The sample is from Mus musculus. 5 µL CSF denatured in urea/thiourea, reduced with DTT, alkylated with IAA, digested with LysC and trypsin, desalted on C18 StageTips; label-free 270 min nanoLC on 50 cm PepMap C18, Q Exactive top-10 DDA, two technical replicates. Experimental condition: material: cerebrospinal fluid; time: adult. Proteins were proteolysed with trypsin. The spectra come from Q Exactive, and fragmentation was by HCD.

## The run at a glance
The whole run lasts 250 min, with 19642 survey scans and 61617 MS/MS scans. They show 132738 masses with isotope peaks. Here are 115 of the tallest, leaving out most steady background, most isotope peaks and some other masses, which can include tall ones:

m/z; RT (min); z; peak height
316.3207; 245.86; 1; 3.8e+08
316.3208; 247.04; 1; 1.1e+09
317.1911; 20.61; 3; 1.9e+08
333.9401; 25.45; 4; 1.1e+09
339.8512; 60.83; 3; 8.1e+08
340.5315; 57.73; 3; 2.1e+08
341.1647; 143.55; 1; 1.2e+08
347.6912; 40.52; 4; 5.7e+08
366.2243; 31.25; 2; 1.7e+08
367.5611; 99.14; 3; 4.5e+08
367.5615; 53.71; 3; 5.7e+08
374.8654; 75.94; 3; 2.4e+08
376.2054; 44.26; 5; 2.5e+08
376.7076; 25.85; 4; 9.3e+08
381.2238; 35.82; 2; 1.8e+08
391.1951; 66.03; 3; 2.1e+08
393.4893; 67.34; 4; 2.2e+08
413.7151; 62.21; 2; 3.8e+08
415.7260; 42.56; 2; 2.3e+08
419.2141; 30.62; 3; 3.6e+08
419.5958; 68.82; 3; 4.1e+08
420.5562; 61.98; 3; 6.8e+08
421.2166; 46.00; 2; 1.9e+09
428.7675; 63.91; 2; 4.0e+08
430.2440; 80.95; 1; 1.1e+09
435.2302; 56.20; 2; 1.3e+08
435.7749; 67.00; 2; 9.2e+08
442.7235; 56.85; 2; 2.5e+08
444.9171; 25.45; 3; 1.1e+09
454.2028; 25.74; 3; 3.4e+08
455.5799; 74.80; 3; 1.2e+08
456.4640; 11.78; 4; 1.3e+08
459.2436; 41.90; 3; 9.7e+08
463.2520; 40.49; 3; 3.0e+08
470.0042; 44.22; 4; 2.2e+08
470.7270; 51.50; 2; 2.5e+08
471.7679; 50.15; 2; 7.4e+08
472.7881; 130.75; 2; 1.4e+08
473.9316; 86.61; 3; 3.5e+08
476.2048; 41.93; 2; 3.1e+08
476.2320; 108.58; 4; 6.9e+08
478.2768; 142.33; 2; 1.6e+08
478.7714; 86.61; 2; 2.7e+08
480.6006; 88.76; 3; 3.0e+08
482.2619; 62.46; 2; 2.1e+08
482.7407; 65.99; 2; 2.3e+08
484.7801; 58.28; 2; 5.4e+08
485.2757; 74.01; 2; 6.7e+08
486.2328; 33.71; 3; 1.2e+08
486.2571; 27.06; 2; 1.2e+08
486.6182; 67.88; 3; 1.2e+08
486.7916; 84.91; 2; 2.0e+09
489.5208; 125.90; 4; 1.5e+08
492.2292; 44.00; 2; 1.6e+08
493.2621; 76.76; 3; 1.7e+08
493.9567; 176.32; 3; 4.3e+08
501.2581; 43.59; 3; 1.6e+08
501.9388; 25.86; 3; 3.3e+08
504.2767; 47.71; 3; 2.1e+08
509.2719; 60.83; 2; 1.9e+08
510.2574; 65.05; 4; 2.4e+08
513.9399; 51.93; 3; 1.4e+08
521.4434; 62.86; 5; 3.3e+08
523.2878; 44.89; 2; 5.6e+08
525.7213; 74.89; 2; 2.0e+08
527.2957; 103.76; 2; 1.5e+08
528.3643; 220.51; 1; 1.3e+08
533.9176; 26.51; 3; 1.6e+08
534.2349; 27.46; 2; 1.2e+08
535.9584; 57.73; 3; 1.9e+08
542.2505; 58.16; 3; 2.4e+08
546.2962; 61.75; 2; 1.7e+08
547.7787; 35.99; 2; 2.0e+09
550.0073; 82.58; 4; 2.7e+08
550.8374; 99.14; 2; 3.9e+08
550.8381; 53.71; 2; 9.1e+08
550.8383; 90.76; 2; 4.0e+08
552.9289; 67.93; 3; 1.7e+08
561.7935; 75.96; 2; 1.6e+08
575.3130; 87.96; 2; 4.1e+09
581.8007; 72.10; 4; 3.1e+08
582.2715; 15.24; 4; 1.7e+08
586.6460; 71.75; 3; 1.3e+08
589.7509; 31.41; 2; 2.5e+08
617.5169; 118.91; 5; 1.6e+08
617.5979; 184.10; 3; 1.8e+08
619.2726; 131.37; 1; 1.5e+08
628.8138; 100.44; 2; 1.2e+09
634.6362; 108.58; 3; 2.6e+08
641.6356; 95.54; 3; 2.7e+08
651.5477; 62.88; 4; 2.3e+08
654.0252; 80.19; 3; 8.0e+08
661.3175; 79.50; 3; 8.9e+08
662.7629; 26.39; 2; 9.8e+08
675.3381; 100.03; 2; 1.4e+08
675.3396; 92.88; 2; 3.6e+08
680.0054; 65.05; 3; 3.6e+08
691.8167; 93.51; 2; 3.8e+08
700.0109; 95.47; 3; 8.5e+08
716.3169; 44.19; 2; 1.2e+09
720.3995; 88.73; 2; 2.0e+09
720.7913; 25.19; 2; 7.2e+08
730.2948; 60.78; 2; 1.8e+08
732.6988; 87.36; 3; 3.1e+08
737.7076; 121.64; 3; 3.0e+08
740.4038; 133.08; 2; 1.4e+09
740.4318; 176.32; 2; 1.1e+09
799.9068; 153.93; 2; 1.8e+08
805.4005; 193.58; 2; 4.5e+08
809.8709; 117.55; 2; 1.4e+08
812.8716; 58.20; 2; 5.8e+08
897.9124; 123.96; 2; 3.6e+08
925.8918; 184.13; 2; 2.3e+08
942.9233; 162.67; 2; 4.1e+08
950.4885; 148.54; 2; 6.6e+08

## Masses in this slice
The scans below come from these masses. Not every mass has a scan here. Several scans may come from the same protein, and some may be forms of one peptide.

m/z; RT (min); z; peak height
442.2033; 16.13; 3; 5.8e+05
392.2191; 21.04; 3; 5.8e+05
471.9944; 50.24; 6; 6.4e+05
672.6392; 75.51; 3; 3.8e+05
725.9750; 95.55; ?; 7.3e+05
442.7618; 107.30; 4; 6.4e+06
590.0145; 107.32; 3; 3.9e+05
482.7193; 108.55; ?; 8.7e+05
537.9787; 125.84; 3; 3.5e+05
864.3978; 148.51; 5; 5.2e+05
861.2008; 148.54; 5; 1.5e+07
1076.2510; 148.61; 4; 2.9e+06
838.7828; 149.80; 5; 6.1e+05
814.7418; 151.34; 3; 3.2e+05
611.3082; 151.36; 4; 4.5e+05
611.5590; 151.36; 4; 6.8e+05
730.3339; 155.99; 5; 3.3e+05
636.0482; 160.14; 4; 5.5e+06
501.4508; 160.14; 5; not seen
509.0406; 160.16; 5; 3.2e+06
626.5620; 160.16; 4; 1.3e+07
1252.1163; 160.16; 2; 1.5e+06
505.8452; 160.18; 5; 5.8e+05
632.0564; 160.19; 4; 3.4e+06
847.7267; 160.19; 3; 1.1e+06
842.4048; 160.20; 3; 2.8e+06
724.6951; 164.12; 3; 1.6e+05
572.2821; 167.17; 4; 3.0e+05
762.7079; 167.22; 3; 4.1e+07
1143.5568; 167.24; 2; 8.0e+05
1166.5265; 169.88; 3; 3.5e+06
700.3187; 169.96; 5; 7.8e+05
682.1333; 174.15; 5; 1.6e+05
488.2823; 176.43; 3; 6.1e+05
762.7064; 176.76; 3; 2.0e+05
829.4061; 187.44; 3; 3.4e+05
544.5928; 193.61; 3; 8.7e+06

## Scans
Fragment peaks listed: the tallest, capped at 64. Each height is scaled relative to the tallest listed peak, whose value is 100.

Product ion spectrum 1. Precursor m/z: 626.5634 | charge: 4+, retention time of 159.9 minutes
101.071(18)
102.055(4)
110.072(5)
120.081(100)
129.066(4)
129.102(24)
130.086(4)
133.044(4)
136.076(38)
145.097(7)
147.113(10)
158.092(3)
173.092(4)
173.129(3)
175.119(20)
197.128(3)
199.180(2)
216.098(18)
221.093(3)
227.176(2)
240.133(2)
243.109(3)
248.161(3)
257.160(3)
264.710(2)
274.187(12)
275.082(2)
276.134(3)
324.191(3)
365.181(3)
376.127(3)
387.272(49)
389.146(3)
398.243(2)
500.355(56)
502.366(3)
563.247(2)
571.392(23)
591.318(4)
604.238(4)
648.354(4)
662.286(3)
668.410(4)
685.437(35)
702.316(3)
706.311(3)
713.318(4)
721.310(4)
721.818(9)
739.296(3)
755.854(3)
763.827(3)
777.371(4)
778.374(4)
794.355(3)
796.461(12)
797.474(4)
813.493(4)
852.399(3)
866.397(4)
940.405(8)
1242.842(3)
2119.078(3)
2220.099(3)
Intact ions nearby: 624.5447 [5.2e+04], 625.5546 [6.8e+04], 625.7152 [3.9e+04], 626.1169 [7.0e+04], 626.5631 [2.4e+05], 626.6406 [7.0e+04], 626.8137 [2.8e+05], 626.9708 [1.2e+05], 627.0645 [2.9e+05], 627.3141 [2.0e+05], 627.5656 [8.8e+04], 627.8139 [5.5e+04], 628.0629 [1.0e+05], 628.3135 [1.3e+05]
Best hit: TNC(+57.02)DLYEKLGEYGFQNAILVR
Confidence: 99%
Also possible: none
Protein: Albumin (Alb, P07724)
Peaks accounted for: 175.119 -> y1, 274.187 -> y2, 387.272 -> y3, 500.355 -> y4, 571.392 -> y5, 685.437 -> y6, 813.493 -> y7, 216.098 -> b2, 376.127 -> b3, 604.238 -> b5, 158.092 -> y1-NH3, 257.160 -> y2-NH3, 668.410 -> y6-NH3, 796.461 -> y7-NH3, 763.827 -> b13-NH3++, 199.180 -> internal IL-CO, 221.093 -> internal YG, 227.176 -> internal IL, 243.109 -> internal QN, 275.082 -> internal NC(+57.02), 276.134 -> internal FQ, 389.146 -> internal C(+57.02)DL, 101.071 -> imm. Q, 102.055 -> imm. E, 120.081 -> imm. F, 133.044 -> imm. C(cam), 136.076 -> imm. Y

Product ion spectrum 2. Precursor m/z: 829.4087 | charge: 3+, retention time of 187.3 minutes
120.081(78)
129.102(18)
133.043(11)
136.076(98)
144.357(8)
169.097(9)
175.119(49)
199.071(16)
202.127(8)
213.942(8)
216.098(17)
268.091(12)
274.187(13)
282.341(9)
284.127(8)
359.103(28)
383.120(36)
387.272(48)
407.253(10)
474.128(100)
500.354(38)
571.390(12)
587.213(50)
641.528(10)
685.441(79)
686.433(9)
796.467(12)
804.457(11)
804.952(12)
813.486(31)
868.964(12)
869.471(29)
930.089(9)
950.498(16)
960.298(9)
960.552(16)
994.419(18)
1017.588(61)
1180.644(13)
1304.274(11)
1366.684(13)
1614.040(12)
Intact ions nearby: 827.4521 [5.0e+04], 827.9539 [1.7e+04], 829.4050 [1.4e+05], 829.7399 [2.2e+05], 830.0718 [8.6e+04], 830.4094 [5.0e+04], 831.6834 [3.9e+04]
Compared with scan 1, the neutral mass is about 17.02 Da lighter. Shared peaks include scan 1's y1, y2, y3, y4, y5, y6 and y7. Moved by the same mass: that scan's b2 to 199.071, b3 to 359.103, b5 to 587.213.
Best hit: TN(-17.03)C(+57.02)DLYEKLGEYGFQNAILVR
Confidence: 70%
Also possible: none
Protein: Albumin (Alb, P07724), if the peptide is right
Peaks accounted for: 175.119 -> y1, 274.187 -> y2, 387.272 -> y3, 500.354 -> y4, 571.390 -> y5, 685.441 -> y6, 813.486 -> y7, 407.253 -> y7++, 960.552 -> y8, 1017.588 -> y9, 1180.644 -> y10, 804.457 -> y14++, 868.964 -> y15++, 950.498 -> y16++, 199.071 -> b2, 359.103 -> b3, 474.128 -> b4, 587.213 -> b5, 796.467 -> y7-NH3, 120.081 -> imm. F, 133.043 -> imm. C(cam), 136.076 -> imm. Y, 804.952 -> y14++ 13C

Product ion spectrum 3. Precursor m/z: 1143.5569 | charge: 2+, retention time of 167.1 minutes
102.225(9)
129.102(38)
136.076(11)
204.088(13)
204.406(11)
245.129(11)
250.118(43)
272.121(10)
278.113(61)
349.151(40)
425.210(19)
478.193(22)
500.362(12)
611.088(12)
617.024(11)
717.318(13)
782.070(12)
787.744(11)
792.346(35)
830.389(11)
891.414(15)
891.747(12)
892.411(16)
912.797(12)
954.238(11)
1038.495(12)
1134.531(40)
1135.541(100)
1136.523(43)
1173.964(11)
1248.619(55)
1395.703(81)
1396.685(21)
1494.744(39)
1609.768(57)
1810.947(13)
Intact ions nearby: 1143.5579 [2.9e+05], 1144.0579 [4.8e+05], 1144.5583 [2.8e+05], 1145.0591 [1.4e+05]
Best hit: NYAEAKDVFLGTFLYEYSR
Confidence: 99%
Also possible: none
Protein: Albumin (Alb, P07724)
Peaks accounted for: 425.210 -> y3, 717.318 -> y5, 830.389 -> y6, 1135.541 -> y9, 1248.619 -> y10, 1395.703 -> y11, 1494.744 -> y12, 1609.768 -> y13, 278.113 -> b2, 349.151 -> b3, 478.193 -> b4, 792.346 -> b7, 891.414 -> b8, 1038.495 -> b9, 245.129 -> y2-NH3, 250.118 -> a2, 1134.531 -> p-H2O++, 272.121 -> internal AEA, 136.076 -> imm. Y, 892.411 -> b8 13C

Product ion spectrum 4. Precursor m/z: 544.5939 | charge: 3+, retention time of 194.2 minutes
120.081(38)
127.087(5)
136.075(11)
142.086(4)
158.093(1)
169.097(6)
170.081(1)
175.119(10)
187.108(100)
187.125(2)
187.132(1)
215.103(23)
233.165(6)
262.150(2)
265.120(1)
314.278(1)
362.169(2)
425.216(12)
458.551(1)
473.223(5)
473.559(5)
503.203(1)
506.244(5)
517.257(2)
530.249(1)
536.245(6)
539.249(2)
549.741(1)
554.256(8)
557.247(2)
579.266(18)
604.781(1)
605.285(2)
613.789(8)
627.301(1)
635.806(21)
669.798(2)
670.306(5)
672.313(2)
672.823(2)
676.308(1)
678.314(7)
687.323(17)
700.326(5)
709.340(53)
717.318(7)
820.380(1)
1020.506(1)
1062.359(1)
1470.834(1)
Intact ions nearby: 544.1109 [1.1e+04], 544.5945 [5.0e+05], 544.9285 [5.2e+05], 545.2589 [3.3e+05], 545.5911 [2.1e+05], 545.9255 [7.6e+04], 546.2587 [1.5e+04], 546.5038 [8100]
Best hit: none found

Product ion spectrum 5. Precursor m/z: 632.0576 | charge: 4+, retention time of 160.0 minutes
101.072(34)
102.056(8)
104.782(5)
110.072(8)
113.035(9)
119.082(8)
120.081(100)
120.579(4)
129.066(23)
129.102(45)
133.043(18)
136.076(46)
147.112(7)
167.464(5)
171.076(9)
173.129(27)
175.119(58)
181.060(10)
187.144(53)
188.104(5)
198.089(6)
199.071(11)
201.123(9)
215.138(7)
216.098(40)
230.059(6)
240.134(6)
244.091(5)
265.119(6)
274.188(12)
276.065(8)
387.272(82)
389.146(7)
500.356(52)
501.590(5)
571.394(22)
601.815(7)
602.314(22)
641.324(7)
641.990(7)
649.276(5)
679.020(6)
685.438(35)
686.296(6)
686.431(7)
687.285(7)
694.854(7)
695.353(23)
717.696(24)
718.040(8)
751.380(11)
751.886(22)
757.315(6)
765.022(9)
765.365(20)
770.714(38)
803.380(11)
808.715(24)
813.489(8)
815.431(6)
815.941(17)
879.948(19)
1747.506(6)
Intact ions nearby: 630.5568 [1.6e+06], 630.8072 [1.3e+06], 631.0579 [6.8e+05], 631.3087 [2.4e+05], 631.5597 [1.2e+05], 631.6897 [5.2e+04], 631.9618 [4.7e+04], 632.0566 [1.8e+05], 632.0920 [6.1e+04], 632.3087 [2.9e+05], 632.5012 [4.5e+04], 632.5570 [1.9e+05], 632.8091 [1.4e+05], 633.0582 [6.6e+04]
Against scan 1, the neutral mass is about 21.98 Da heavier. Shared peaks include that scan's b2, y1, y2, y3, y4, y5, y6 and y7.
Best hit: TNC(+57.02)DLYEKLGEYGFQNAILVR with a sodium ion in place of a proton (+21.982 Da) (unlocalised)
Confidence: 90%
Also possible: none
Protein: Albumin (Alb, P07724)
Peaks accounted for: 175.119 -> y1, 274.188 -> y2, 387.272 -> y3, 500.356 -> y4, 571.394 -> y5, 685.438 -> y6, 813.489 -> y7, 694.854 -> y12++, 751.380 -> y13++, 815.431 -> y14++, 879.948 -> y15++, 641.324 -> y16+++, 679.020 -> y17+++, 770.714 -> y19+++, 808.715 -> y20+++, 216.098 -> b2, 198.089 -> b2-H2O, 199.071 -> b2-NH3, 188.104 -> a2, 276.065 -> internal C(+57.02)D, 389.146 -> internal C(+57.02)DL, 101.072 -> imm. Q, 102.056 -> imm. E, 120.081 -> imm. F, 133.043 -> imm. C(cam), 136.076 -> imm. Y

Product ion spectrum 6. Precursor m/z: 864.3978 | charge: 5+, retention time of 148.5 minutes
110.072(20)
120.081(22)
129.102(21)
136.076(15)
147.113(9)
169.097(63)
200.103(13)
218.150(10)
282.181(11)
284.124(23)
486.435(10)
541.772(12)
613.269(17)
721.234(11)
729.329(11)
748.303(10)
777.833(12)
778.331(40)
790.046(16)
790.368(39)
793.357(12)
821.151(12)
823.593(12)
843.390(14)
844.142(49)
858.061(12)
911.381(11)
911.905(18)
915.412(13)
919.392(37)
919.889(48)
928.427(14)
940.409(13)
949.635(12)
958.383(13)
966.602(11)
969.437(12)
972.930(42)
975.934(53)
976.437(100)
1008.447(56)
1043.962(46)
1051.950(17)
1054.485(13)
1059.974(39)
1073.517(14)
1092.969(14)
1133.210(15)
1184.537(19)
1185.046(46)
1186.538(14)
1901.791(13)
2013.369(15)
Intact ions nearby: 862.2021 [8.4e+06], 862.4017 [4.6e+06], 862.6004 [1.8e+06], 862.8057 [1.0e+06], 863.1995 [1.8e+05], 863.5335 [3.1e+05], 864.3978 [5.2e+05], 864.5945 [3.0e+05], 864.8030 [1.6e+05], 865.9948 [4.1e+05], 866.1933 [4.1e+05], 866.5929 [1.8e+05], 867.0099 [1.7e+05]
Best hit: KAHC(+57.02)LSEVEHDTM(+15.99)PADLPAIAADFVEDQEVC(+57.02)KNYAEAK
Confidence: 90%
Also possible: none
Protein: Albumin (Alb, P07724)
Peaks accounted for: 147.113 -> y1, 218.150 -> y2, 541.772 -> y9++, 915.412 -> y15++, 972.930 -> y16++, 1008.447 -> y17++, 1043.962 -> y18++, 1184.537 -> y21++, 790.046 -> y21+++, 1054.485 -> b9, 777.833 -> b13++, 919.392 -> b16++, 613.269 -> b16+++, 975.934 -> b17++, 1059.974 -> b19++, 129.102 -> y1-H2O, 282.181 -> internal LPA, 284.124 -> internal PAD, 110.072 -> imm. H, 120.081 -> imm. F, 136.076 -> imm. Y, 919.889 -> b16++ 13C, 976.437 -> b17++ 13C, 1185.046 -> y21++ 13C

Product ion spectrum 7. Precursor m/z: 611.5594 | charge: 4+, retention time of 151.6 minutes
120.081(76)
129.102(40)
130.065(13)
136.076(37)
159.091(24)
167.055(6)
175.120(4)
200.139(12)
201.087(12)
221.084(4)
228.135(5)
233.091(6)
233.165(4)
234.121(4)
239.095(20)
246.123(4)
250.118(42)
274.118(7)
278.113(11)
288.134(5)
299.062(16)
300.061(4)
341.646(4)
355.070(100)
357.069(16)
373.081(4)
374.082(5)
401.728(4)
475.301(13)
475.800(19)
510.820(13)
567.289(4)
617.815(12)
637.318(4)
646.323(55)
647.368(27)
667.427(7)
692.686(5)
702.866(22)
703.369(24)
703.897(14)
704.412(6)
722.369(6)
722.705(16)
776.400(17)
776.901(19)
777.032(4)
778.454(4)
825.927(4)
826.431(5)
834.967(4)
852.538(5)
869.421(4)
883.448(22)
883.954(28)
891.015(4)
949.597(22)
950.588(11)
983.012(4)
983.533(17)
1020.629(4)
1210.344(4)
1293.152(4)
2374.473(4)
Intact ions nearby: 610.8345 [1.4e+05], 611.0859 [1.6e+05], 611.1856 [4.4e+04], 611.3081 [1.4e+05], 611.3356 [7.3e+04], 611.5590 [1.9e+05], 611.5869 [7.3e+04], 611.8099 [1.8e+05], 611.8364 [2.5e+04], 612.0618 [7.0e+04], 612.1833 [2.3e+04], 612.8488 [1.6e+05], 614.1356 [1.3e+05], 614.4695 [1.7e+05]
Best hit: NYAEAKDVFLGTFLYEYSRR selected as M+1
Confidence: 99%
Also possible: none
Protein: Albumin (Alb, P07724)
Peaks accounted for: 175.120 -> y1, 567.289 -> y8++, 617.815 -> y9++, 646.323 -> y10++, 702.866 -> y11++, 776.400 -> y12++, 825.927 -> y13++, 883.448 -> y14++, 983.012 -> y16++, 722.369 -> y18+++, 278.113 -> b2, 637.318 -> y10-H2O++, 250.118 -> a2, 120.081 -> imm. F, 136.076 -> imm. Y, 703.369 -> y11++ 13C, 722.705 -> y18+++ 13C, 776.901 -> y12++ 13C, 826.431 -> y13++ 13C, 883.954 -> y14++ 13C

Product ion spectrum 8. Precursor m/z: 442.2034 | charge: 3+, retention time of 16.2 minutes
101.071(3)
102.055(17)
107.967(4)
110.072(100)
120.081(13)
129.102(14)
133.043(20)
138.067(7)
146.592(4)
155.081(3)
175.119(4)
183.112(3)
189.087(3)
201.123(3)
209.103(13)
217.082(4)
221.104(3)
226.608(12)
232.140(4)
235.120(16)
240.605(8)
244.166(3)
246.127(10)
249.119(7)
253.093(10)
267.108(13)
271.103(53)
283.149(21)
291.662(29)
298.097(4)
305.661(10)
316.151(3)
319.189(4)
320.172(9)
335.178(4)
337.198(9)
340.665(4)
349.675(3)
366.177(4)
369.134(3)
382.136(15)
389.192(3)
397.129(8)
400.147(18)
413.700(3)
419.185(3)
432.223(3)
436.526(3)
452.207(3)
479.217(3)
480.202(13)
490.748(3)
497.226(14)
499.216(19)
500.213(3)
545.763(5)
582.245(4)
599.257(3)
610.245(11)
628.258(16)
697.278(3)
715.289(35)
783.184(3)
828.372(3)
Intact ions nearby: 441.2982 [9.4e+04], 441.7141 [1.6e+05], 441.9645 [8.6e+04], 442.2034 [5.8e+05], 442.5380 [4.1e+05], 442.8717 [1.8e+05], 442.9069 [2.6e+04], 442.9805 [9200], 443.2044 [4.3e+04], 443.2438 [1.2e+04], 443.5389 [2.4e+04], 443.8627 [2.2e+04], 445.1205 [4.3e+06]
Best hit: KAHC(+57.02)LSEVEHD
Confidence: 99%
Also possible: none
Protein: Albumin (Alb, P07724)
Peaks accounted for: 271.103 -> y2, 400.147 -> y3, 499.216 -> y4, 628.258 -> y5, 715.289 -> y6, 828.372 -> y7, 337.198 -> b3, 497.226 -> b4, 249.119 -> b4++, 305.661 -> b5++, 413.700 -> b7++, 253.093 -> y2-H2O, 382.136 -> y3-H2O, 610.245 -> y5-H2O, 697.278 -> y6-H2O, 183.112 -> b2-NH3, 319.189 -> b3-H2O, 320.172 -> b3-NH3, 479.217 -> b4-H2O, 480.202 -> b4-NH3, 240.605 -> b4-NH3++, 340.665 -> b6-NH3++, 436.526 -> p-NH3+++, 189.087 -> internal SE-CO, 201.123 -> internal LS, 209.103 -> internal AH, 217.082 -> internal SE, 267.108 -> internal EH, 298.097 -> internal HC(+57.02), 316.151 -> internal SEV, 366.177 -> internal VEH, 369.134 -> internal AHC(+57.02), 102.055 -> imm. E, 110.072 -> imm. H, 133.043 -> imm. C(cam)

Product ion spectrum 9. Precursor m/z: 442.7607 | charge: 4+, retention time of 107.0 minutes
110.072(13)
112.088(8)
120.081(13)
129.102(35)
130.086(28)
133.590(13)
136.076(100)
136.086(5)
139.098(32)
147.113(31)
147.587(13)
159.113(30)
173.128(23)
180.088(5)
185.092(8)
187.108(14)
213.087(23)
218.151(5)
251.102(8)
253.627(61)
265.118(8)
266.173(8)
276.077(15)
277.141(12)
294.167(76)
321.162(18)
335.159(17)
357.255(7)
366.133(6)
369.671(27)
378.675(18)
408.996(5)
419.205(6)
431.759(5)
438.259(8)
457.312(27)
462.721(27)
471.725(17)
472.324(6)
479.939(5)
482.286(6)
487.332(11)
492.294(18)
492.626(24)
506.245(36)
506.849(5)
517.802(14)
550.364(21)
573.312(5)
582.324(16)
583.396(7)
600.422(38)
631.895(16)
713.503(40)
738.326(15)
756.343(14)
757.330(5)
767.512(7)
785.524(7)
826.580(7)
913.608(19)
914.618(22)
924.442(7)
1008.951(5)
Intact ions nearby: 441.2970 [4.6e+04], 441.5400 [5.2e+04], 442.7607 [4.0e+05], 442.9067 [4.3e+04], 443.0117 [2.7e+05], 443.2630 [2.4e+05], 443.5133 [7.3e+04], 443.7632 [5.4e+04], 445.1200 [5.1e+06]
Best hit: RHPDYSVSLLLRLAK
Confidence: 99%
Also possible: none
Protein: Albumin (Alb, P07724)
Peaks accounted for: 147.113 -> y1, 218.151 -> y2, 487.332 -> y4, 600.422 -> y5, 713.503 -> y6, 357.255 -> y6++, 826.580 -> y7, 913.608 -> y8, 457.312 -> y8++, 506.849 -> y9++, 550.364 -> y10++, 631.895 -> y11++, 492.294 -> y13+++, 294.167 -> b2, 147.587 -> b2++, 506.245 -> b4, 253.627 -> b4++, 335.159 -> b5++, 756.343 -> b6, 378.675 -> b6++, 471.725 -> b8++, 479.939 -> b12+++, 129.102 -> y1-H2O, 130.086 -> y1-NH3, 583.396 -> y5-NH3, 277.141 -> b2-NH3, 187.108 -> b3-H2O++, 738.326 -> b6-H2O, 369.671 -> b6-H2O++, 419.205 -> b7-H2O++, 924.442 -> b8-H2O, 462.721 -> b8-H2O++, 266.173 -> a2, 438.259 -> p-H2O++++, 185.092 -> internal PD-CO, 213.087 -> internal PD, 251.102 -> internal YS, 110.072 -> imm. H, 112.088 -> imm. R-NH3, 136.076 -> imm. Y, 492.626 -> y13+++ 13C, 914.618 -> y8 13C

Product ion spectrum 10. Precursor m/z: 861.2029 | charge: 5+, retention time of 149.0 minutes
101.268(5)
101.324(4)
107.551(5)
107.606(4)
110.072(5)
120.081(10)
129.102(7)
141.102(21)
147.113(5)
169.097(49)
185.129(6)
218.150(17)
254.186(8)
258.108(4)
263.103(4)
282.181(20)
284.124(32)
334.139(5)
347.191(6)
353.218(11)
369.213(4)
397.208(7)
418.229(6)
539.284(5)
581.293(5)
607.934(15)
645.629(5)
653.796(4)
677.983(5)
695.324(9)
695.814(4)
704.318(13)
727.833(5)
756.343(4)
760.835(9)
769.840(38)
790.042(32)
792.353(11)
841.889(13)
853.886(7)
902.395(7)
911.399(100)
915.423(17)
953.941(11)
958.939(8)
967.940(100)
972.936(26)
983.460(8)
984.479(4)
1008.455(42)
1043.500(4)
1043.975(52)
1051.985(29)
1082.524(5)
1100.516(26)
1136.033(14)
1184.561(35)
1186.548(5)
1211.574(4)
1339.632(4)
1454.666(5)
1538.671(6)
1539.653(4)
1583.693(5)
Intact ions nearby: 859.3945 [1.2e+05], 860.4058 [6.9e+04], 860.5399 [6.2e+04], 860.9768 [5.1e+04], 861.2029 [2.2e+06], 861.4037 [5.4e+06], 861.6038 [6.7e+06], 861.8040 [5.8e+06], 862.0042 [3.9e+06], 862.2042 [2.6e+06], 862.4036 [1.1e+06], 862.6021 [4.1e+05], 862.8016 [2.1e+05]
Relative to scan 6, the neutral mass is about 15.97 Da lighter. Shared peaks include scan 6's y1, y2, y15++, y16++, y17++, y18++, y21++ and y21+++. Moved by the same mass, divided by the ion's charge: that scan's b13++ to 769.840, b16++ to 911.399, b16+++ to 607.934, b17++ to 967.940, b19++ to 1051.985.
Best hit: KAHC(+57.02)LSEVEHDTMPADLPAIAADFVEDQEVC(+57.02)KNYAEAK
Confidence: 99%
Also possible: none
Protein: Albumin (Alb, P07724)
Peaks accounted for: 147.113 -> y1, 218.150 -> y2, 347.191 -> y3, 418.229 -> y4, 581.293 -> y5, 983.460 -> y8, 1082.524 -> y9, 1211.574 -> y10, 1339.632 -> y11, 1454.666 -> y12, 727.833 -> y12++, 1583.693 -> y13, 792.353 -> y13++, 841.889 -> y14++, 915.423 -> y15++, 972.936 -> y16++, 1008.455 -> y17++, 1043.975 -> y18++, 1100.516 -> y19++, 1136.033 -> y20++, 1184.561 -> y21++, 790.042 -> y21+++, 653.796 -> b11++, 704.318 -> b12++, 1538.671 -> b13, 769.840 -> b13++, 853.886 -> b15++, 911.399 -> b16++, 607.934 -> b16+++, 967.940 -> b17++, 645.629 -> b17+++, 677.983 -> b18+++, 1051.985 -> b19++, 129.102 -> y1-H2O, 760.835 -> b13-H2O++, 902.395 -> b16-H2O++, 958.939 -> b17-H2O++, 141.102 -> internal PA-CO, 169.097 -> internal PA, 185.129 -> internal AI, 258.108 -> internal QE, 263.103 -> internal DF, 282.181 -> internal LPA, 284.124 -> internal PAD, 334.139 -> internal ADF, 353.218 -> internal PAIA, 397.208 -> internal PADL, 539.284 -> internal PAIAAD, 110.072 -> imm. H, 120.081 -> imm. F

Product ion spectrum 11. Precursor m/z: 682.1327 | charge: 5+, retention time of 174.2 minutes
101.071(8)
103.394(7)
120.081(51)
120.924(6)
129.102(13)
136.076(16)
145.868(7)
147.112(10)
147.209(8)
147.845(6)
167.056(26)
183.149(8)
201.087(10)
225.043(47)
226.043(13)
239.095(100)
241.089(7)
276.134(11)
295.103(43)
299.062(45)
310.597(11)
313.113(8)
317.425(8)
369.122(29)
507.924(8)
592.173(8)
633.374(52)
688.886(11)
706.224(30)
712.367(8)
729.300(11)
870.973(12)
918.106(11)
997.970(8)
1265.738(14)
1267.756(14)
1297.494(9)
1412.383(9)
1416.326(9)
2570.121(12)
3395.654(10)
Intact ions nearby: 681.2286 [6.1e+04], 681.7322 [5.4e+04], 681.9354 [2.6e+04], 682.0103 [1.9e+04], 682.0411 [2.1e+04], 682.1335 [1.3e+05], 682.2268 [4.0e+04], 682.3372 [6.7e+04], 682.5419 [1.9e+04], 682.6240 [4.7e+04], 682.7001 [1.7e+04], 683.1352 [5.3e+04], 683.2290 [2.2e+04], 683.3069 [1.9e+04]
Best hit: C(+57.02)C(+57.02)AEANPPAC(+57.02)YGTVLAEFQPLVEEPKNLVK selected as M+2
Confidence: 60%
Also possible: none
Protein: Albumin (Alb, P07724), if the peptide is right
Peaks accounted for: 147.112 -> y1, 1265.738 -> y11, 633.374 -> y11++, 870.973 -> y15++, 706.224 -> b6, 129.102 -> y1-H2O, 688.886 -> y12-NH3++, 101.071 -> imm. Q, 120.081 -> imm. F, 136.076 -> imm. Y

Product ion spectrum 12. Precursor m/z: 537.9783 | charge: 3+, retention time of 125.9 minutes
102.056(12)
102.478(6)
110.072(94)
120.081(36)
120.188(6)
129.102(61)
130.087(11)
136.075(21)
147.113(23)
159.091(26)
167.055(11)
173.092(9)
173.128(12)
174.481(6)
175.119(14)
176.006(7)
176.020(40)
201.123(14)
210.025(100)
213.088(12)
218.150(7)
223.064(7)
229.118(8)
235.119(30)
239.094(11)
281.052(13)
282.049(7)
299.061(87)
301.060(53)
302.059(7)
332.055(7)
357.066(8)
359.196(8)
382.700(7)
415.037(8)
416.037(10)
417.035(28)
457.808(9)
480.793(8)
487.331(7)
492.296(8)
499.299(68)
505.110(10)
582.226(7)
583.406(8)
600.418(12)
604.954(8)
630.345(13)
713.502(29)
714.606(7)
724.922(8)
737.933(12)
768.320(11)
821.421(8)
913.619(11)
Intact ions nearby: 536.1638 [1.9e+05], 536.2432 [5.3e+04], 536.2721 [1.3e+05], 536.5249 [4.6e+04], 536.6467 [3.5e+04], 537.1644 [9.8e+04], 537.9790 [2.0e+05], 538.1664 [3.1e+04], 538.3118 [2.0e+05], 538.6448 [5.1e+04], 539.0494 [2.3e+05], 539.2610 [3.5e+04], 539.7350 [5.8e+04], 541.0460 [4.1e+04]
Against scan 9, the neutral mass is about 156.10 Da lighter. Recurring here: that scan's y1, y2, y4, y5, y6 and y8.
Best hit: HPDYSVSLLLRLAK
Confidence: 99%
Also possible: none
Protein: Albumin (Alb, P07724)
Peaks accounted for: 147.113 -> y1, 218.150 -> y2, 487.331 -> y4, 600.418 -> y5, 713.502 -> y6, 913.619 -> y8, 737.933 -> y13++, 235.119 -> b2, 129.102 -> y1-H2O, 130.087 -> y1-NH3, 201.123 -> y2-NH3, 582.226 -> b5-H2O, 110.072 -> imm. H, 136.075 -> imm. Y

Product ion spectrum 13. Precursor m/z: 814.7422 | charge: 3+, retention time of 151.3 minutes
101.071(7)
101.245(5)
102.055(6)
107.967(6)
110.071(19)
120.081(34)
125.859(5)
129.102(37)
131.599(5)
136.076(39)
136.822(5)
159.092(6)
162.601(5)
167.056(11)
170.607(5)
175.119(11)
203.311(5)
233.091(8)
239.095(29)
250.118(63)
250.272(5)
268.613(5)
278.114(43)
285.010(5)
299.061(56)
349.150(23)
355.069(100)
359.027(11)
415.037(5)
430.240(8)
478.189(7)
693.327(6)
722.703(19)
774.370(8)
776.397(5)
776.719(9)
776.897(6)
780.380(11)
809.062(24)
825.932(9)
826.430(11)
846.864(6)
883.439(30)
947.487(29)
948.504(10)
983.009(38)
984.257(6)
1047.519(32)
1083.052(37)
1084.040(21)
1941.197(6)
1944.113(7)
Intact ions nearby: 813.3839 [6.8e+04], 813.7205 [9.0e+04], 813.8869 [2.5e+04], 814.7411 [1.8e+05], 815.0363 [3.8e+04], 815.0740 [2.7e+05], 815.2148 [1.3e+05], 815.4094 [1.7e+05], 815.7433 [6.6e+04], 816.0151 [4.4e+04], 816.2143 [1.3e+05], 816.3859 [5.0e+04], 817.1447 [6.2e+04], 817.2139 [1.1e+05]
Relative to scan 3, this peptide measures about 156.11 Da heavier. The peaks in common include that scan's b2, b3 and b4.
Best hit: NYAEAKDVFLGTFLYEYSRR
Confidence: 90%
Also possible: none
Protein: Albumin (Alb, P07724)
Peaks accounted for: 175.119 -> y1, 776.397 -> y12++, 825.932 -> y13++, 883.439 -> y14++, 947.487 -> y15++, 983.009 -> y16++, 1047.519 -> y17++, 1083.052 -> y18++, 776.719 -> y19+++, 278.114 -> b2, 349.150 -> b3, 478.189 -> b4, 693.327 -> y5-NH3, 776.897 -> b14-NH3++, 250.118 -> a2, 809.062 -> p-NH3+++, 102.055 -> imm. E, 120.081 -> imm. F, 136.076 -> imm. Y, 826.430 -> y13++ 13C

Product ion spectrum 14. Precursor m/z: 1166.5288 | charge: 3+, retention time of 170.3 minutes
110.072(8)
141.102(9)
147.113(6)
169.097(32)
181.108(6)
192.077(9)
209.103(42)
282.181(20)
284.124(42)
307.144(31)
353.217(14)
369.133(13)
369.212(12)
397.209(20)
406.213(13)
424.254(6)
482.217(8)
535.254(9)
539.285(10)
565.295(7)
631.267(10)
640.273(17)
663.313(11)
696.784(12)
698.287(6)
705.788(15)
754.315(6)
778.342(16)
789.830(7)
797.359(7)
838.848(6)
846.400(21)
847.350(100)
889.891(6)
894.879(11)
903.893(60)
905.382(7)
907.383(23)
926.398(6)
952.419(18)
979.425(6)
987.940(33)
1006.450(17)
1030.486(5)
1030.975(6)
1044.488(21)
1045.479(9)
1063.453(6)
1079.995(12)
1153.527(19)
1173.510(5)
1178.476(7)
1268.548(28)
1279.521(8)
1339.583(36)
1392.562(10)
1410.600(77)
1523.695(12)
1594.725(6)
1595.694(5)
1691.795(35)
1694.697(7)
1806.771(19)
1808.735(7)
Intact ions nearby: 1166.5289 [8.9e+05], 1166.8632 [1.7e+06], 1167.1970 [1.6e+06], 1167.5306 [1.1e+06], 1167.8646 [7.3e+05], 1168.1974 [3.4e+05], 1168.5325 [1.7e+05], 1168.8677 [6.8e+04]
Best hit: AHC(+57.02)LSEVEHDTMPADLPAIAADFVEDQEVC(+57.02)K
Confidence: 99%
Also possible: none
Protein: Albumin (Alb, P07724)
Peaks accounted for: 147.113 -> y1, 307.144 -> y2, 406.213 -> y3, 535.254 -> y4, 663.313 -> y5, 778.342 -> y6, 907.383 -> y7, 1006.450 -> y8, 1153.527 -> y9, 1268.548 -> y10, 1339.583 -> y11, 1523.695 -> y13, 1594.725 -> y14, 1691.795 -> y15, 846.400 -> y15++, 209.103 -> b2, 369.133 -> b3, 482.217 -> b4, 698.287 -> b6, 797.359 -> b7, 926.398 -> b8, 1063.453 -> b9, 1178.476 -> b10, 1279.521 -> b11, 640.273 -> b11++, 705.788 -> b12++, 754.315 -> b13++, 789.830 -> b14++, 847.350 -> b15++, 1806.771 -> b16, 903.893 -> b16++, 952.419 -> b17++, 987.940 -> b18++, 1044.488 -> b19++, 1079.995 -> b20++, 631.267 -> b11-H2O++, 1392.562 -> b12-H2O, 696.784 -> b12-H2O++, 894.879 -> b16-H2O++, 181.108 -> a2, 141.102 -> internal PA-CO, 169.097 -> internal PA, 282.181 -> internal LPA, 284.124 -> internal PAD, 353.217 -> internal PAIA, 397.209 -> internal PADL, 424.254 -> internal PAIAA, 539.285 -> internal PAIAAD, 565.295 -> internal PADLPA, 110.072 -> imm. H

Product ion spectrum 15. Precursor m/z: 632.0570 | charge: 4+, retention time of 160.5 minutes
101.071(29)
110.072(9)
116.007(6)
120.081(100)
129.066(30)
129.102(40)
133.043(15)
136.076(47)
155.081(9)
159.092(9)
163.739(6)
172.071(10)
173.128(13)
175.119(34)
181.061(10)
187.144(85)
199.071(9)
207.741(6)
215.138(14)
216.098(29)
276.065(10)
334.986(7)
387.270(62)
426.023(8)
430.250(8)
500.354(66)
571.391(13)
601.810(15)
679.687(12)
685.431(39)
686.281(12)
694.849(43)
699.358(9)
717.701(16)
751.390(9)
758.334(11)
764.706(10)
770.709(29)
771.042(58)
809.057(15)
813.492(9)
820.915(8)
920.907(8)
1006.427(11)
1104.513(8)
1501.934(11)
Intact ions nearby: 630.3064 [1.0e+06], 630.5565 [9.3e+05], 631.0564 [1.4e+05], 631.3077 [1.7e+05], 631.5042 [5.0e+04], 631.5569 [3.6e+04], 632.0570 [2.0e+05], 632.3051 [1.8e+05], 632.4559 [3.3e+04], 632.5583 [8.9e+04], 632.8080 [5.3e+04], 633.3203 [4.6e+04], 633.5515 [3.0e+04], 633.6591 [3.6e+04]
Best hit: TNC(+57.02)DLYEKLGEYGFQNAILVR + a sodium ion in place of a proton (+21.982 Da) (site open)
Confidence: 40%
Also possible: none
Protein: Albumin (Alb, P07724), if the peptide is right
Peaks accounted for: 175.119 -> y1, 387.270 -> y3, 500.354 -> y4, 571.391 -> y5, 685.431 -> y6, 813.492 -> y7, 694.849 -> y12++, 751.390 -> y13++, 770.709 -> y19+++, 216.098 -> b2, 199.071 -> b2-NH3, 1006.427 -> b8-H2O, 276.065 -> internal C(+57.02)D, 101.071 -> imm. Q, 120.081 -> imm. F, 133.043 -> imm. C(cam), 136.076 -> imm. Y, 771.042 -> y19+++ 13C

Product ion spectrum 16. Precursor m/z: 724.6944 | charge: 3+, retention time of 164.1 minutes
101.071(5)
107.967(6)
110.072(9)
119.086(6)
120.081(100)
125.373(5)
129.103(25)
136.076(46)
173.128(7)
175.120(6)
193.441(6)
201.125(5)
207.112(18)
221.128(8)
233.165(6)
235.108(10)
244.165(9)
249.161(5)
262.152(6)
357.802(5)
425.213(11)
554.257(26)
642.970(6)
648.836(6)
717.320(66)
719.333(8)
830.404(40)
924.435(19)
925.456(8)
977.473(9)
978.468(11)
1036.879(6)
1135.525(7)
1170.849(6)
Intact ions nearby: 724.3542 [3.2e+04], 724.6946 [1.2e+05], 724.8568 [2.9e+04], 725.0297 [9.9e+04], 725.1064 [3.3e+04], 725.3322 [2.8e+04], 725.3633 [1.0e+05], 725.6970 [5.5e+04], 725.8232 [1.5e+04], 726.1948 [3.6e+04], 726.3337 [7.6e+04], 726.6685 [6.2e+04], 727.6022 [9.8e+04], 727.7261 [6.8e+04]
Compared with scan 3, this peptide measures about 114.04 Da lighter. Recurring here: that scan's y3, y5 and y6. Shifted by that mass: scan 3's b3 to 235.108 (b2 here).
Best hit: YAEAKDVFLGTFLYEYSR
Confidence: 99%
Also possible: none
Protein: Albumin (Alb, P07724)
Peaks accounted for: 175.120 -> y1, 262.152 -> y2, 425.213 -> y3, 554.257 -> y4, 717.320 -> y5, 830.404 -> y6, 977.473 -> y7, 235.108 -> b2, 924.435 -> b8, 207.112 -> a2, 120.081 -> imm. F, 136.076 -> imm. Y, 978.468 -> y7 13C

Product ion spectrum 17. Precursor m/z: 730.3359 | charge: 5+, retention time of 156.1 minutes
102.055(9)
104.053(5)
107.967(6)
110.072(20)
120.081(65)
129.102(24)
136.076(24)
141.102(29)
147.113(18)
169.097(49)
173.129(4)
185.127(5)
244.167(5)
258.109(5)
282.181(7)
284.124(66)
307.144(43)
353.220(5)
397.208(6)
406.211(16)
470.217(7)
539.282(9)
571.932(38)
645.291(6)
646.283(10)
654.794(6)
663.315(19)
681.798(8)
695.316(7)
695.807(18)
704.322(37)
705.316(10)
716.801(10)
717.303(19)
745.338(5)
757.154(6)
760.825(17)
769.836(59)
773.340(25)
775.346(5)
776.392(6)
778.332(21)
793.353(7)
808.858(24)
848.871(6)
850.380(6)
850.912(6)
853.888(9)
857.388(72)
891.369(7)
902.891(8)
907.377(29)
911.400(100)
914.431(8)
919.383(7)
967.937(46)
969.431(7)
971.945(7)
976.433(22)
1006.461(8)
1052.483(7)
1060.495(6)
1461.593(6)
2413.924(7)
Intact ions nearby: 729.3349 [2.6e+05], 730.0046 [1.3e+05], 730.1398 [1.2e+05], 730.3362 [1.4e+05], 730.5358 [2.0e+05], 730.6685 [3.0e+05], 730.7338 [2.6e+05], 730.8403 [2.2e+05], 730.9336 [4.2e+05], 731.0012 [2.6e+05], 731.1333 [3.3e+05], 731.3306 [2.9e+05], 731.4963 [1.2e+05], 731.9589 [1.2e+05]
Best hit: KAHC(+57.02)LSEVEHDTMPADLPAIAADFVEDQEVC(+57.02)K plus a sodium ion in place of a proton (+21.982 Da), site not determined
Confidence: 40%
Also possible: none
Protein: Albumin (Alb, P07724), if the peptide is right
Peaks accounted for: 147.113 -> y1, 307.144 -> y2, 406.211 -> y3, 663.315 -> y5, 778.332 -> y6, 907.377 -> y7, 1006.461 -> y8, 716.801 -> y12++, 773.340 -> y13++, 808.858 -> y14++, 857.388 -> y15++, 704.322 -> b12++, 769.836 -> b13++, 853.888 -> b15++, 911.400 -> b16++, 967.937 -> b17++, 914.431 -> b25+++, 129.102 -> y1-H2O, 645.291 -> y5-H2O, 646.283 -> y5-NH3, 848.871 -> y15-NH3++, 695.316 -> b12-H2O++, 695.807 -> b12-NH3++, 760.825 -> b13-H2O++, 902.891 -> b16-NH3++, 141.102 -> internal PA-CO, 169.097 -> internal PA, 185.127 -> internal AI, 258.109 -> internal QE, 282.181 -> internal LPA, 284.124 -> internal PAD, 353.220 -> internal PAIA, 397.208 -> internal PADL, 102.055 -> imm. E, 104.053 -> imm. M, 110.072 -> imm. H, 120.081 -> imm. F

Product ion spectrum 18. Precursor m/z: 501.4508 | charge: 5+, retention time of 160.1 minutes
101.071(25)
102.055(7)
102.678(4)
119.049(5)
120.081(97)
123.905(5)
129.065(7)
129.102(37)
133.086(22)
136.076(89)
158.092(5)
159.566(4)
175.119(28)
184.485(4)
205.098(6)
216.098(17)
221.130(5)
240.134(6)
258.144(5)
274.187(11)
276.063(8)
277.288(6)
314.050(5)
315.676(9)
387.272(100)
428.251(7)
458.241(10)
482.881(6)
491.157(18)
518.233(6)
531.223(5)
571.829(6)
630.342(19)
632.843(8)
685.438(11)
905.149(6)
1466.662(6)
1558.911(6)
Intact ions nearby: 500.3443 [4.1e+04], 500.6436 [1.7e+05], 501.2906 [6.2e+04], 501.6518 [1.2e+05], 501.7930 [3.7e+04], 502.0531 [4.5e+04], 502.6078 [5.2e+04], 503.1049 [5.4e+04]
The same neutral mass as scan 1, at another charge and at about the same time. The peaks in common include that scan's b2, y1, y2, y3 and y6.
Best hit: TNC(+57.02)DLYEKLGEYGFQNAILVR
Confidence: 90%
Also possible: none
Protein: Albumin (Alb, P07724)
Peaks accounted for: 175.119 -> y1, 274.187 -> y2, 387.272 -> y3, 685.438 -> y6, 216.098 -> b2, 491.157 -> b4, 158.092 -> y1-NH3, 205.098 -> internal GF, 240.134 -> internal EK-H2O, 258.144 -> internal EK, 276.063 -> internal C(+57.02)D, 428.251 -> internal EKLG, 101.071 -> imm. Q, 102.055 -> imm. E, 120.081 -> imm. F, 136.076 -> imm. Y

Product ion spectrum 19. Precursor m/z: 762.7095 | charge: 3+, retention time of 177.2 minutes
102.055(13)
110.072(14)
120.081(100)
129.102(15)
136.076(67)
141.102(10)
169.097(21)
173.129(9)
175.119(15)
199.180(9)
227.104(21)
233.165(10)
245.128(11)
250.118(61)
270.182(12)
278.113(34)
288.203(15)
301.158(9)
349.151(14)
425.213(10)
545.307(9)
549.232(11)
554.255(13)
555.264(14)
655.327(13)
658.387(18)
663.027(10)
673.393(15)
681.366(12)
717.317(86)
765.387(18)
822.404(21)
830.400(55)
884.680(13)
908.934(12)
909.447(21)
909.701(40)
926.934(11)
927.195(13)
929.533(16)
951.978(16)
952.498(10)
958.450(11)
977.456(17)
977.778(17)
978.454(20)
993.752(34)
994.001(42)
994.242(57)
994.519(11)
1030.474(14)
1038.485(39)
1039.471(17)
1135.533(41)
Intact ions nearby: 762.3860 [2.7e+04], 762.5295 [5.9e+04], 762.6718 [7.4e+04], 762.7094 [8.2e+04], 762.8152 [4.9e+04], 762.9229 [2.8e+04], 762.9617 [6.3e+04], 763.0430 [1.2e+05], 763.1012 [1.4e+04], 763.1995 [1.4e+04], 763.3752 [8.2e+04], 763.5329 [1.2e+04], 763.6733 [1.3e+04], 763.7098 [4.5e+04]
The same neutral mass as scan 3, at another charge, but 10 min later. Recurring here: that scan's b2, b3, b9, y3, y5, y6 and y9.
Best hit: NYAEAKDVFLGTFLYEYSR
Confidence: 99%
Also possible: none
Protein: Albumin (Alb, P07724)
Peaks accounted for: 175.119 -> y1, 425.213 -> y3, 554.255 -> y4, 717.317 -> y5, 830.400 -> y6, 1135.533 -> y9, 278.113 -> b2, 349.151 -> b3, 549.232 -> b5, 1038.485 -> b9, 655.327 -> b12++, 245.128 -> y2-NH3, 250.118 -> a2, 102.055 -> imm. E, 120.081 -> imm. F, 136.076 -> imm. Y

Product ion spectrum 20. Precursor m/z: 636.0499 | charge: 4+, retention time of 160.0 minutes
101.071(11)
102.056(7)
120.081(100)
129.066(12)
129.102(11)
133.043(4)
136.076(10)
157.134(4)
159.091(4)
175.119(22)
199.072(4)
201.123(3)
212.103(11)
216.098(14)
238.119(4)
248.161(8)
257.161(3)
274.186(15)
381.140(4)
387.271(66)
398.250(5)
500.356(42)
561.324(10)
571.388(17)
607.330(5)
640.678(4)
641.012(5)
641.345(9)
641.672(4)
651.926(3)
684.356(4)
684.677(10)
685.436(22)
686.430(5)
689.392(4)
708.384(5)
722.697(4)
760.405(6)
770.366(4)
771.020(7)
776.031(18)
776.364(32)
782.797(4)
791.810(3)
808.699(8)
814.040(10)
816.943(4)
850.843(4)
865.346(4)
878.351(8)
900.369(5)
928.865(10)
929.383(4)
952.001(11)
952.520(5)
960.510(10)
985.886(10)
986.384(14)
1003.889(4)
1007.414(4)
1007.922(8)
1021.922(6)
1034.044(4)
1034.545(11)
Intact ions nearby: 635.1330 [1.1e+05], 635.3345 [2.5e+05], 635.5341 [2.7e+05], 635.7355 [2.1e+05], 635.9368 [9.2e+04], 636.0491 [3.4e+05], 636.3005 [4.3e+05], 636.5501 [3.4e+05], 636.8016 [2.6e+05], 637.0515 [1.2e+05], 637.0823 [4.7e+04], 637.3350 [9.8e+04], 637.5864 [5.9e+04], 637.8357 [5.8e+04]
Best hit: TNC(+57.02)DLYEKLGEYGFQNAILVR, carrying a calcium ion in place of two protons (+37.947 Da) at an undetermined site
Confidence: 40%
Also possible: none
Protein: Albumin (Alb, P07724), if the peptide is right
Peaks accounted for: 175.119 -> y1, 274.186 -> y2, 387.271 -> y3, 500.356 -> y4, 571.388 -> y5, 685.436 -> y6, 722.697 -> y18+++, 776.031 -> y19+++, 814.040 -> y20+++, 216.098 -> b2, 928.865 -> b15++, 985.886 -> b16++, 257.161 -> y2-NH3, 199.072 -> b2-NH3, 782.797 -> b13-NH3++, 101.071 -> imm. Q, 102.056 -> imm. E, 120.081 -> imm. F, 133.043 -> imm. C(cam), 136.076 -> imm. Y, 776.364 -> y19+++ 13C, 986.384 -> b16++ 13C

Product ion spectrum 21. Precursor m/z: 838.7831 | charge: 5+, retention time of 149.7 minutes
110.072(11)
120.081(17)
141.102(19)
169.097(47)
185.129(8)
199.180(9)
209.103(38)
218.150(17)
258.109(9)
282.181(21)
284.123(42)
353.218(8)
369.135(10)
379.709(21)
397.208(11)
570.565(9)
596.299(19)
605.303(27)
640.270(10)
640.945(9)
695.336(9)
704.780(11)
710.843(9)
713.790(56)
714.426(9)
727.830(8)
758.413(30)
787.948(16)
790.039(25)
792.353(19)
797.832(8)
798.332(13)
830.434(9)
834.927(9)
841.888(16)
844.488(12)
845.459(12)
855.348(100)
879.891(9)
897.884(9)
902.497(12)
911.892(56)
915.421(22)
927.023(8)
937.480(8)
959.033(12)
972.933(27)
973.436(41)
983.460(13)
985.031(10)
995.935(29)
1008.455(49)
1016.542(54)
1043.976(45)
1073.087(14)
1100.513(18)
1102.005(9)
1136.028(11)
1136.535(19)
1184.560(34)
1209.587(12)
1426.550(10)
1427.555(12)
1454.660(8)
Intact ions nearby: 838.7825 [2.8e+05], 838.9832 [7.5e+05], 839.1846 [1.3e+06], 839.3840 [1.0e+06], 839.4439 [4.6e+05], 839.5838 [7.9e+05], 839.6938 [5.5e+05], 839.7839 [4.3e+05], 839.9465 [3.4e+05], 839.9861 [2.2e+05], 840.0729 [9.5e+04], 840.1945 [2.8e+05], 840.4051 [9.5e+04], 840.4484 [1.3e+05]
Against scan 6, the neutral mass is about 128.07 Da lighter. The peaks in common include scan 6's y2, y15++, y16++, y17++, y18++, y21++ and y21+++. Shifted by that mass, divided by the ion's charge: that scan's b13++ to 713.790 (b12++ here), b16++ to 855.348 (b15++ here), b16+++ to 570.565 (b15+++ here), b17++ to 911.892 (b16++ here), b19++ to 995.935 (b18++ here).
Best hit: AHC(+57.02)LSEVEHDTM(+15.99)PADLPAIAADFVEDQEVC(+57.02)KNYAEAK
Confidence: 99%
Also possible: none
Protein: Albumin (Alb, P07724)
Peaks accounted for: 218.150 -> y2, 695.336 -> y6, 983.460 -> y8, 1454.660 -> y12, 727.830 -> y12++, 792.353 -> y13++, 841.888 -> y14++, 915.421 -> y15++, 972.933 -> y16++, 1008.455 -> y17++, 1043.976 -> y18++, 1100.513 -> y19++, 1136.028 -> y20++, 1184.560 -> y21++, 790.039 -> y21+++, 209.103 -> b2, 369.135 -> b3, 640.270 -> b11++, 713.790 -> b12++, 797.832 -> b14++, 855.348 -> b15++, 570.565 -> b15+++, 911.892 -> b16++, 995.935 -> b18++, 704.780 -> b12-H2O++, 141.102 -> internal PA-CO, 169.097 -> internal PA, 185.129 -> internal AI, 258.109 -> internal QE, 282.181 -> internal LPA, 284.123 -> internal PAD, 353.218 -> internal PAIA, 397.208 -> internal PADL, 110.072 -> imm. H, 120.081 -> imm. F, 798.332 -> b14++ 13C, 973.436 -> y16++ 13C, 1136.535 -> y20++ 13C

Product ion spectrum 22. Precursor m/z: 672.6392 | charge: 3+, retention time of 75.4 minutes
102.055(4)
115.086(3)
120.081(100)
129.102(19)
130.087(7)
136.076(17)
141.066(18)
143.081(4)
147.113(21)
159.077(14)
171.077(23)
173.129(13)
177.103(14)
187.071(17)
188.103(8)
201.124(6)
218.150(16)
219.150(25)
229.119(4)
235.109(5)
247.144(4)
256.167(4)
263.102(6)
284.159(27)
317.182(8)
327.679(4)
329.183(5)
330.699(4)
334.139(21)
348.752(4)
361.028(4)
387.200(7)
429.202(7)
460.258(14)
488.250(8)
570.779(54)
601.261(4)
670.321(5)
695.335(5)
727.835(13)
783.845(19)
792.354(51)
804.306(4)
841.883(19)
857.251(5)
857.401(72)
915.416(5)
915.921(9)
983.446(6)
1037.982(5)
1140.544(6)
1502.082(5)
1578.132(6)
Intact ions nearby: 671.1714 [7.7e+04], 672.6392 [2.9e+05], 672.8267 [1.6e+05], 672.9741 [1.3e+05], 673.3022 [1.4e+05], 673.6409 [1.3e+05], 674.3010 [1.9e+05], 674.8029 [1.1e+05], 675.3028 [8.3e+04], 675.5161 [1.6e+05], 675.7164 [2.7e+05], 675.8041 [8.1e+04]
Against scan 10, this peptide measures about 2286.08 Da lighter. Recurring here: that scan's y1, y2, y12++, y13++, y14++ and y15++.
Best hit: ADFVEDQEVC(+57.02)KNYAEAK
Confidence: 99%
Also possible: none
Protein: Albumin (Alb, P07724)
Peaks accounted for: 147.113 -> y1, 218.150 -> y2, 695.335 -> y6, 670.321 -> y11++, 727.835 -> y12++, 792.354 -> y13++, 841.883 -> y14++, 915.416 -> y15++, 187.071 -> b2, 334.139 -> b3, 129.102 -> y1-H2O, 130.087 -> y1-NH3, 201.124 -> y2-NH3, 329.183 -> y3-H2O, 783.845 -> y13-NH3++, 159.077 -> a2, 219.150 -> internal FV-CO, 229.119 -> internal VE, 235.109 -> internal YA, 247.144 -> internal FV, 263.102 -> internal DF, 102.055 -> imm. E, 120.081 -> imm. F, 136.076 -> imm. Y, 915.921 -> y15++ 13C

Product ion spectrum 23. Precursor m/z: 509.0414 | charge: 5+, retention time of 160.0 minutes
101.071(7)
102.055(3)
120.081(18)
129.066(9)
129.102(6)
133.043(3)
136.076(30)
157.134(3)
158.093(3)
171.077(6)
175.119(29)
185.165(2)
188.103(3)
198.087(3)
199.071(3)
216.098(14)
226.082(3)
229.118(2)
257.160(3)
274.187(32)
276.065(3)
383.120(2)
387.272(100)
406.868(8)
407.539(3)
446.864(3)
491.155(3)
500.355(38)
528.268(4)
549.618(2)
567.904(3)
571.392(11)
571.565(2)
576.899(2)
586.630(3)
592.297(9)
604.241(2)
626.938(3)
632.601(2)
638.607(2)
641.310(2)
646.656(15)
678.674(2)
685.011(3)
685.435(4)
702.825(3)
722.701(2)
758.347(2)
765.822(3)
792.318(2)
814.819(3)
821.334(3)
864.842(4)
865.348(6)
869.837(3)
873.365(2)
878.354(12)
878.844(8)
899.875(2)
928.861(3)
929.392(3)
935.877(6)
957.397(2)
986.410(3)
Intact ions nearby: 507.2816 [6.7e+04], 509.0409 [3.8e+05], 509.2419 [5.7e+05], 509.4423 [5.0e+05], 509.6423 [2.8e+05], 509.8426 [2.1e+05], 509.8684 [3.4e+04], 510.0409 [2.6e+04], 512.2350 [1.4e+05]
Compared with scan 1, the neutral mass is about 37.95 Da heavier. The peaks in common include that scan's b2, b5, y1, y2, y3, y4, y5 and y6.
Best hit: TNC(+57.02)DLYEKLGEYGFQNAILVR and a calcium ion in place of two protons (+37.947 Da), position not fixed by the fragments
Confidence: 90%
Also possible: none
Protein: Albumin (Alb, P07724)
Peaks accounted for: 175.119 -> y1, 274.187 -> y2, 387.272 -> y3, 500.355 -> y4, 571.392 -> y5, 685.435 -> y6, 702.825 -> y12++, 592.297 -> y15+++, 646.656 -> y16+++, 216.098 -> b2, 491.155 -> b4, 604.241 -> b5, 864.842 -> b14++, 158.093 -> y1-NH3, 257.160 -> y2-NH3, 198.087 -> b2-H2O, 199.071 -> b2-NH3, 188.103 -> a2, 229.118 -> internal DL, 276.065 -> internal C(+57.02)D, 101.071 -> imm. Q, 102.055 -> imm. E, 120.081 -> imm. F, 133.043 -> imm. C(cam), 136.076 -> imm. Y, 865.348 -> b14++ 13C

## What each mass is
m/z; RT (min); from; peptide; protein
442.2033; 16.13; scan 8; KAHC(+57.02)LSEVEHD; Alb
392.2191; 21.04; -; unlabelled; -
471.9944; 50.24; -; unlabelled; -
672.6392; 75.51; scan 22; ADFVEDQEVC(+57.02)KNYAEAK; Alb
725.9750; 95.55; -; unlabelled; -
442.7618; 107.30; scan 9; RHPDYSVSLLLRLAK; Alb
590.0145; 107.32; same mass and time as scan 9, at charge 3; RHPDYSVSLLLRLAK; Alb
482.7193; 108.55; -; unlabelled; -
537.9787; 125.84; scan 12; HPDYSVSLLLRLAK; Alb
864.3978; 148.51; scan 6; KAHC(+57.02)LSEVEHDTM(+15.99)PADLPAIAADFVEDQEVC(+57.02)KNYAEAK; Alb
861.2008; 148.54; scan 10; KAHC(+57.02)LSEVEHDTMPADLPAIAADFVEDQEVC(+57.02)KNYAEAK; Alb
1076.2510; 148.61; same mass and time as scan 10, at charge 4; KAHC(+57.02)LSEVEHDTMPADLPAIAADFVEDQEVC(+57.02)KNYAEAK; Alb
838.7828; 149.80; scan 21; AHC(+57.02)LSEVEHDTM(+15.99)PADLPAIAADFVEDQEVC(+57.02)KNYAEAK; Alb
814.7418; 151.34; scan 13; NYAEAKDVFLGTFLYEYSRR; Alb
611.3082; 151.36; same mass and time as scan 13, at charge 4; NYAEAKDVFLGTFLYEYSRR; Alb
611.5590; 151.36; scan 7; NYAEAKDVFLGTFLYEYSRR selected as M+1; Alb
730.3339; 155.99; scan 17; KAHC(+57.02)LSEVEHDTMPADLPAIAADFVEDQEVC(+57.02)K and a sodium ion in place of a proton (+21.982 Da), position not fixed by the fragments (only a guess); Alb, if the peptide is right
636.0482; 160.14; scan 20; TNC(+57.02)DLYEKLGEYGFQNAILVR with a calcium ion in place of two protons (+37.947 Da); the site is not settled (only a guess); Alb, if the peptide is right
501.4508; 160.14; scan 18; TNC(+57.02)DLYEKLGEYGFQNAILVR; Alb
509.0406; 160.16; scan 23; TNC(+57.02)DLYEKLGEYGFQNAILVR and a calcium ion in place of two protons (+37.947 Da), position not fixed by the fragments; Alb
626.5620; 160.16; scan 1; TNC(+57.02)DLYEKLGEYGFQNAILVR; Alb
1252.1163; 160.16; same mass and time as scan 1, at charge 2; TNC(+57.02)DLYEKLGEYGFQNAILVR; Alb
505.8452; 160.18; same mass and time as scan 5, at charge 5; TNC(+57.02)DLYEKLGEYGFQNAILVR plus a sodium ion in place of a proton (+21.982 Da), site not determined; Alb
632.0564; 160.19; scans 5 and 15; TNC(+57.02)DLYEKLGEYGFQNAILVR and a sodium ion in place of a proton (+21.982 Da), position not fixed by the fragments; Alb
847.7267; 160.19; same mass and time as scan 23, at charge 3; TNC(+57.02)DLYEKLGEYGFQNAILVR with a calcium ion in place of two protons (+37.947 Da); the site is not settled; Alb
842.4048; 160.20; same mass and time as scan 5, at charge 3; TNC(+57.02)DLYEKLGEYGFQNAILVR with a sodium ion in place of a proton (+21.982 Da); the site is not settled; Alb
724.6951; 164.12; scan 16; YAEAKDVFLGTFLYEYSR; Alb
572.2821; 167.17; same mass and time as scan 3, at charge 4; NYAEAKDVFLGTFLYEYSR; Alb
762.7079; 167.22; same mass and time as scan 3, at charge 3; NYAEAKDVFLGTFLYEYSR; Alb
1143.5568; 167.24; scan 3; NYAEAKDVFLGTFLYEYSR; Alb
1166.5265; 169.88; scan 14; AHC(+57.02)LSEVEHDTMPADLPAIAADFVEDQEVC(+57.02)K; Alb
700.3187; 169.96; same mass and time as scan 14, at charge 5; AHC(+57.02)LSEVEHDTMPADLPAIAADFVEDQEVC(+57.02)K; Alb
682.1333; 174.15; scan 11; C(+57.02)C(+57.02)AEANPPAC(+57.02)YGTVLAEFQPLVEEPKNLVK selected as M+2 (uncertain); Alb, if the peptide is right
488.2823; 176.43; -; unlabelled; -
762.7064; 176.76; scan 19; NYAEAKDVFLGTFLYEYSR; Alb
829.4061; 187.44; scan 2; TN(-17.03)C(+57.02)DLYEKLGEYGFQNAILVR (uncertain); Alb, if the peptide is right
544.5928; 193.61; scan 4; unlabelled; -

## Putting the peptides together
- Scans 1, 3, 5, 6, 7, 8, 9, 10, 12, 13, 14, 16, 18, 19, 21, 22 and 23: 11 peptides of Albumin (Alb, P07724). These scans cover residues 310-375 and 414-434 of its 608 residues. Scans 2, 11, 15, 17 and 20 may belong here too.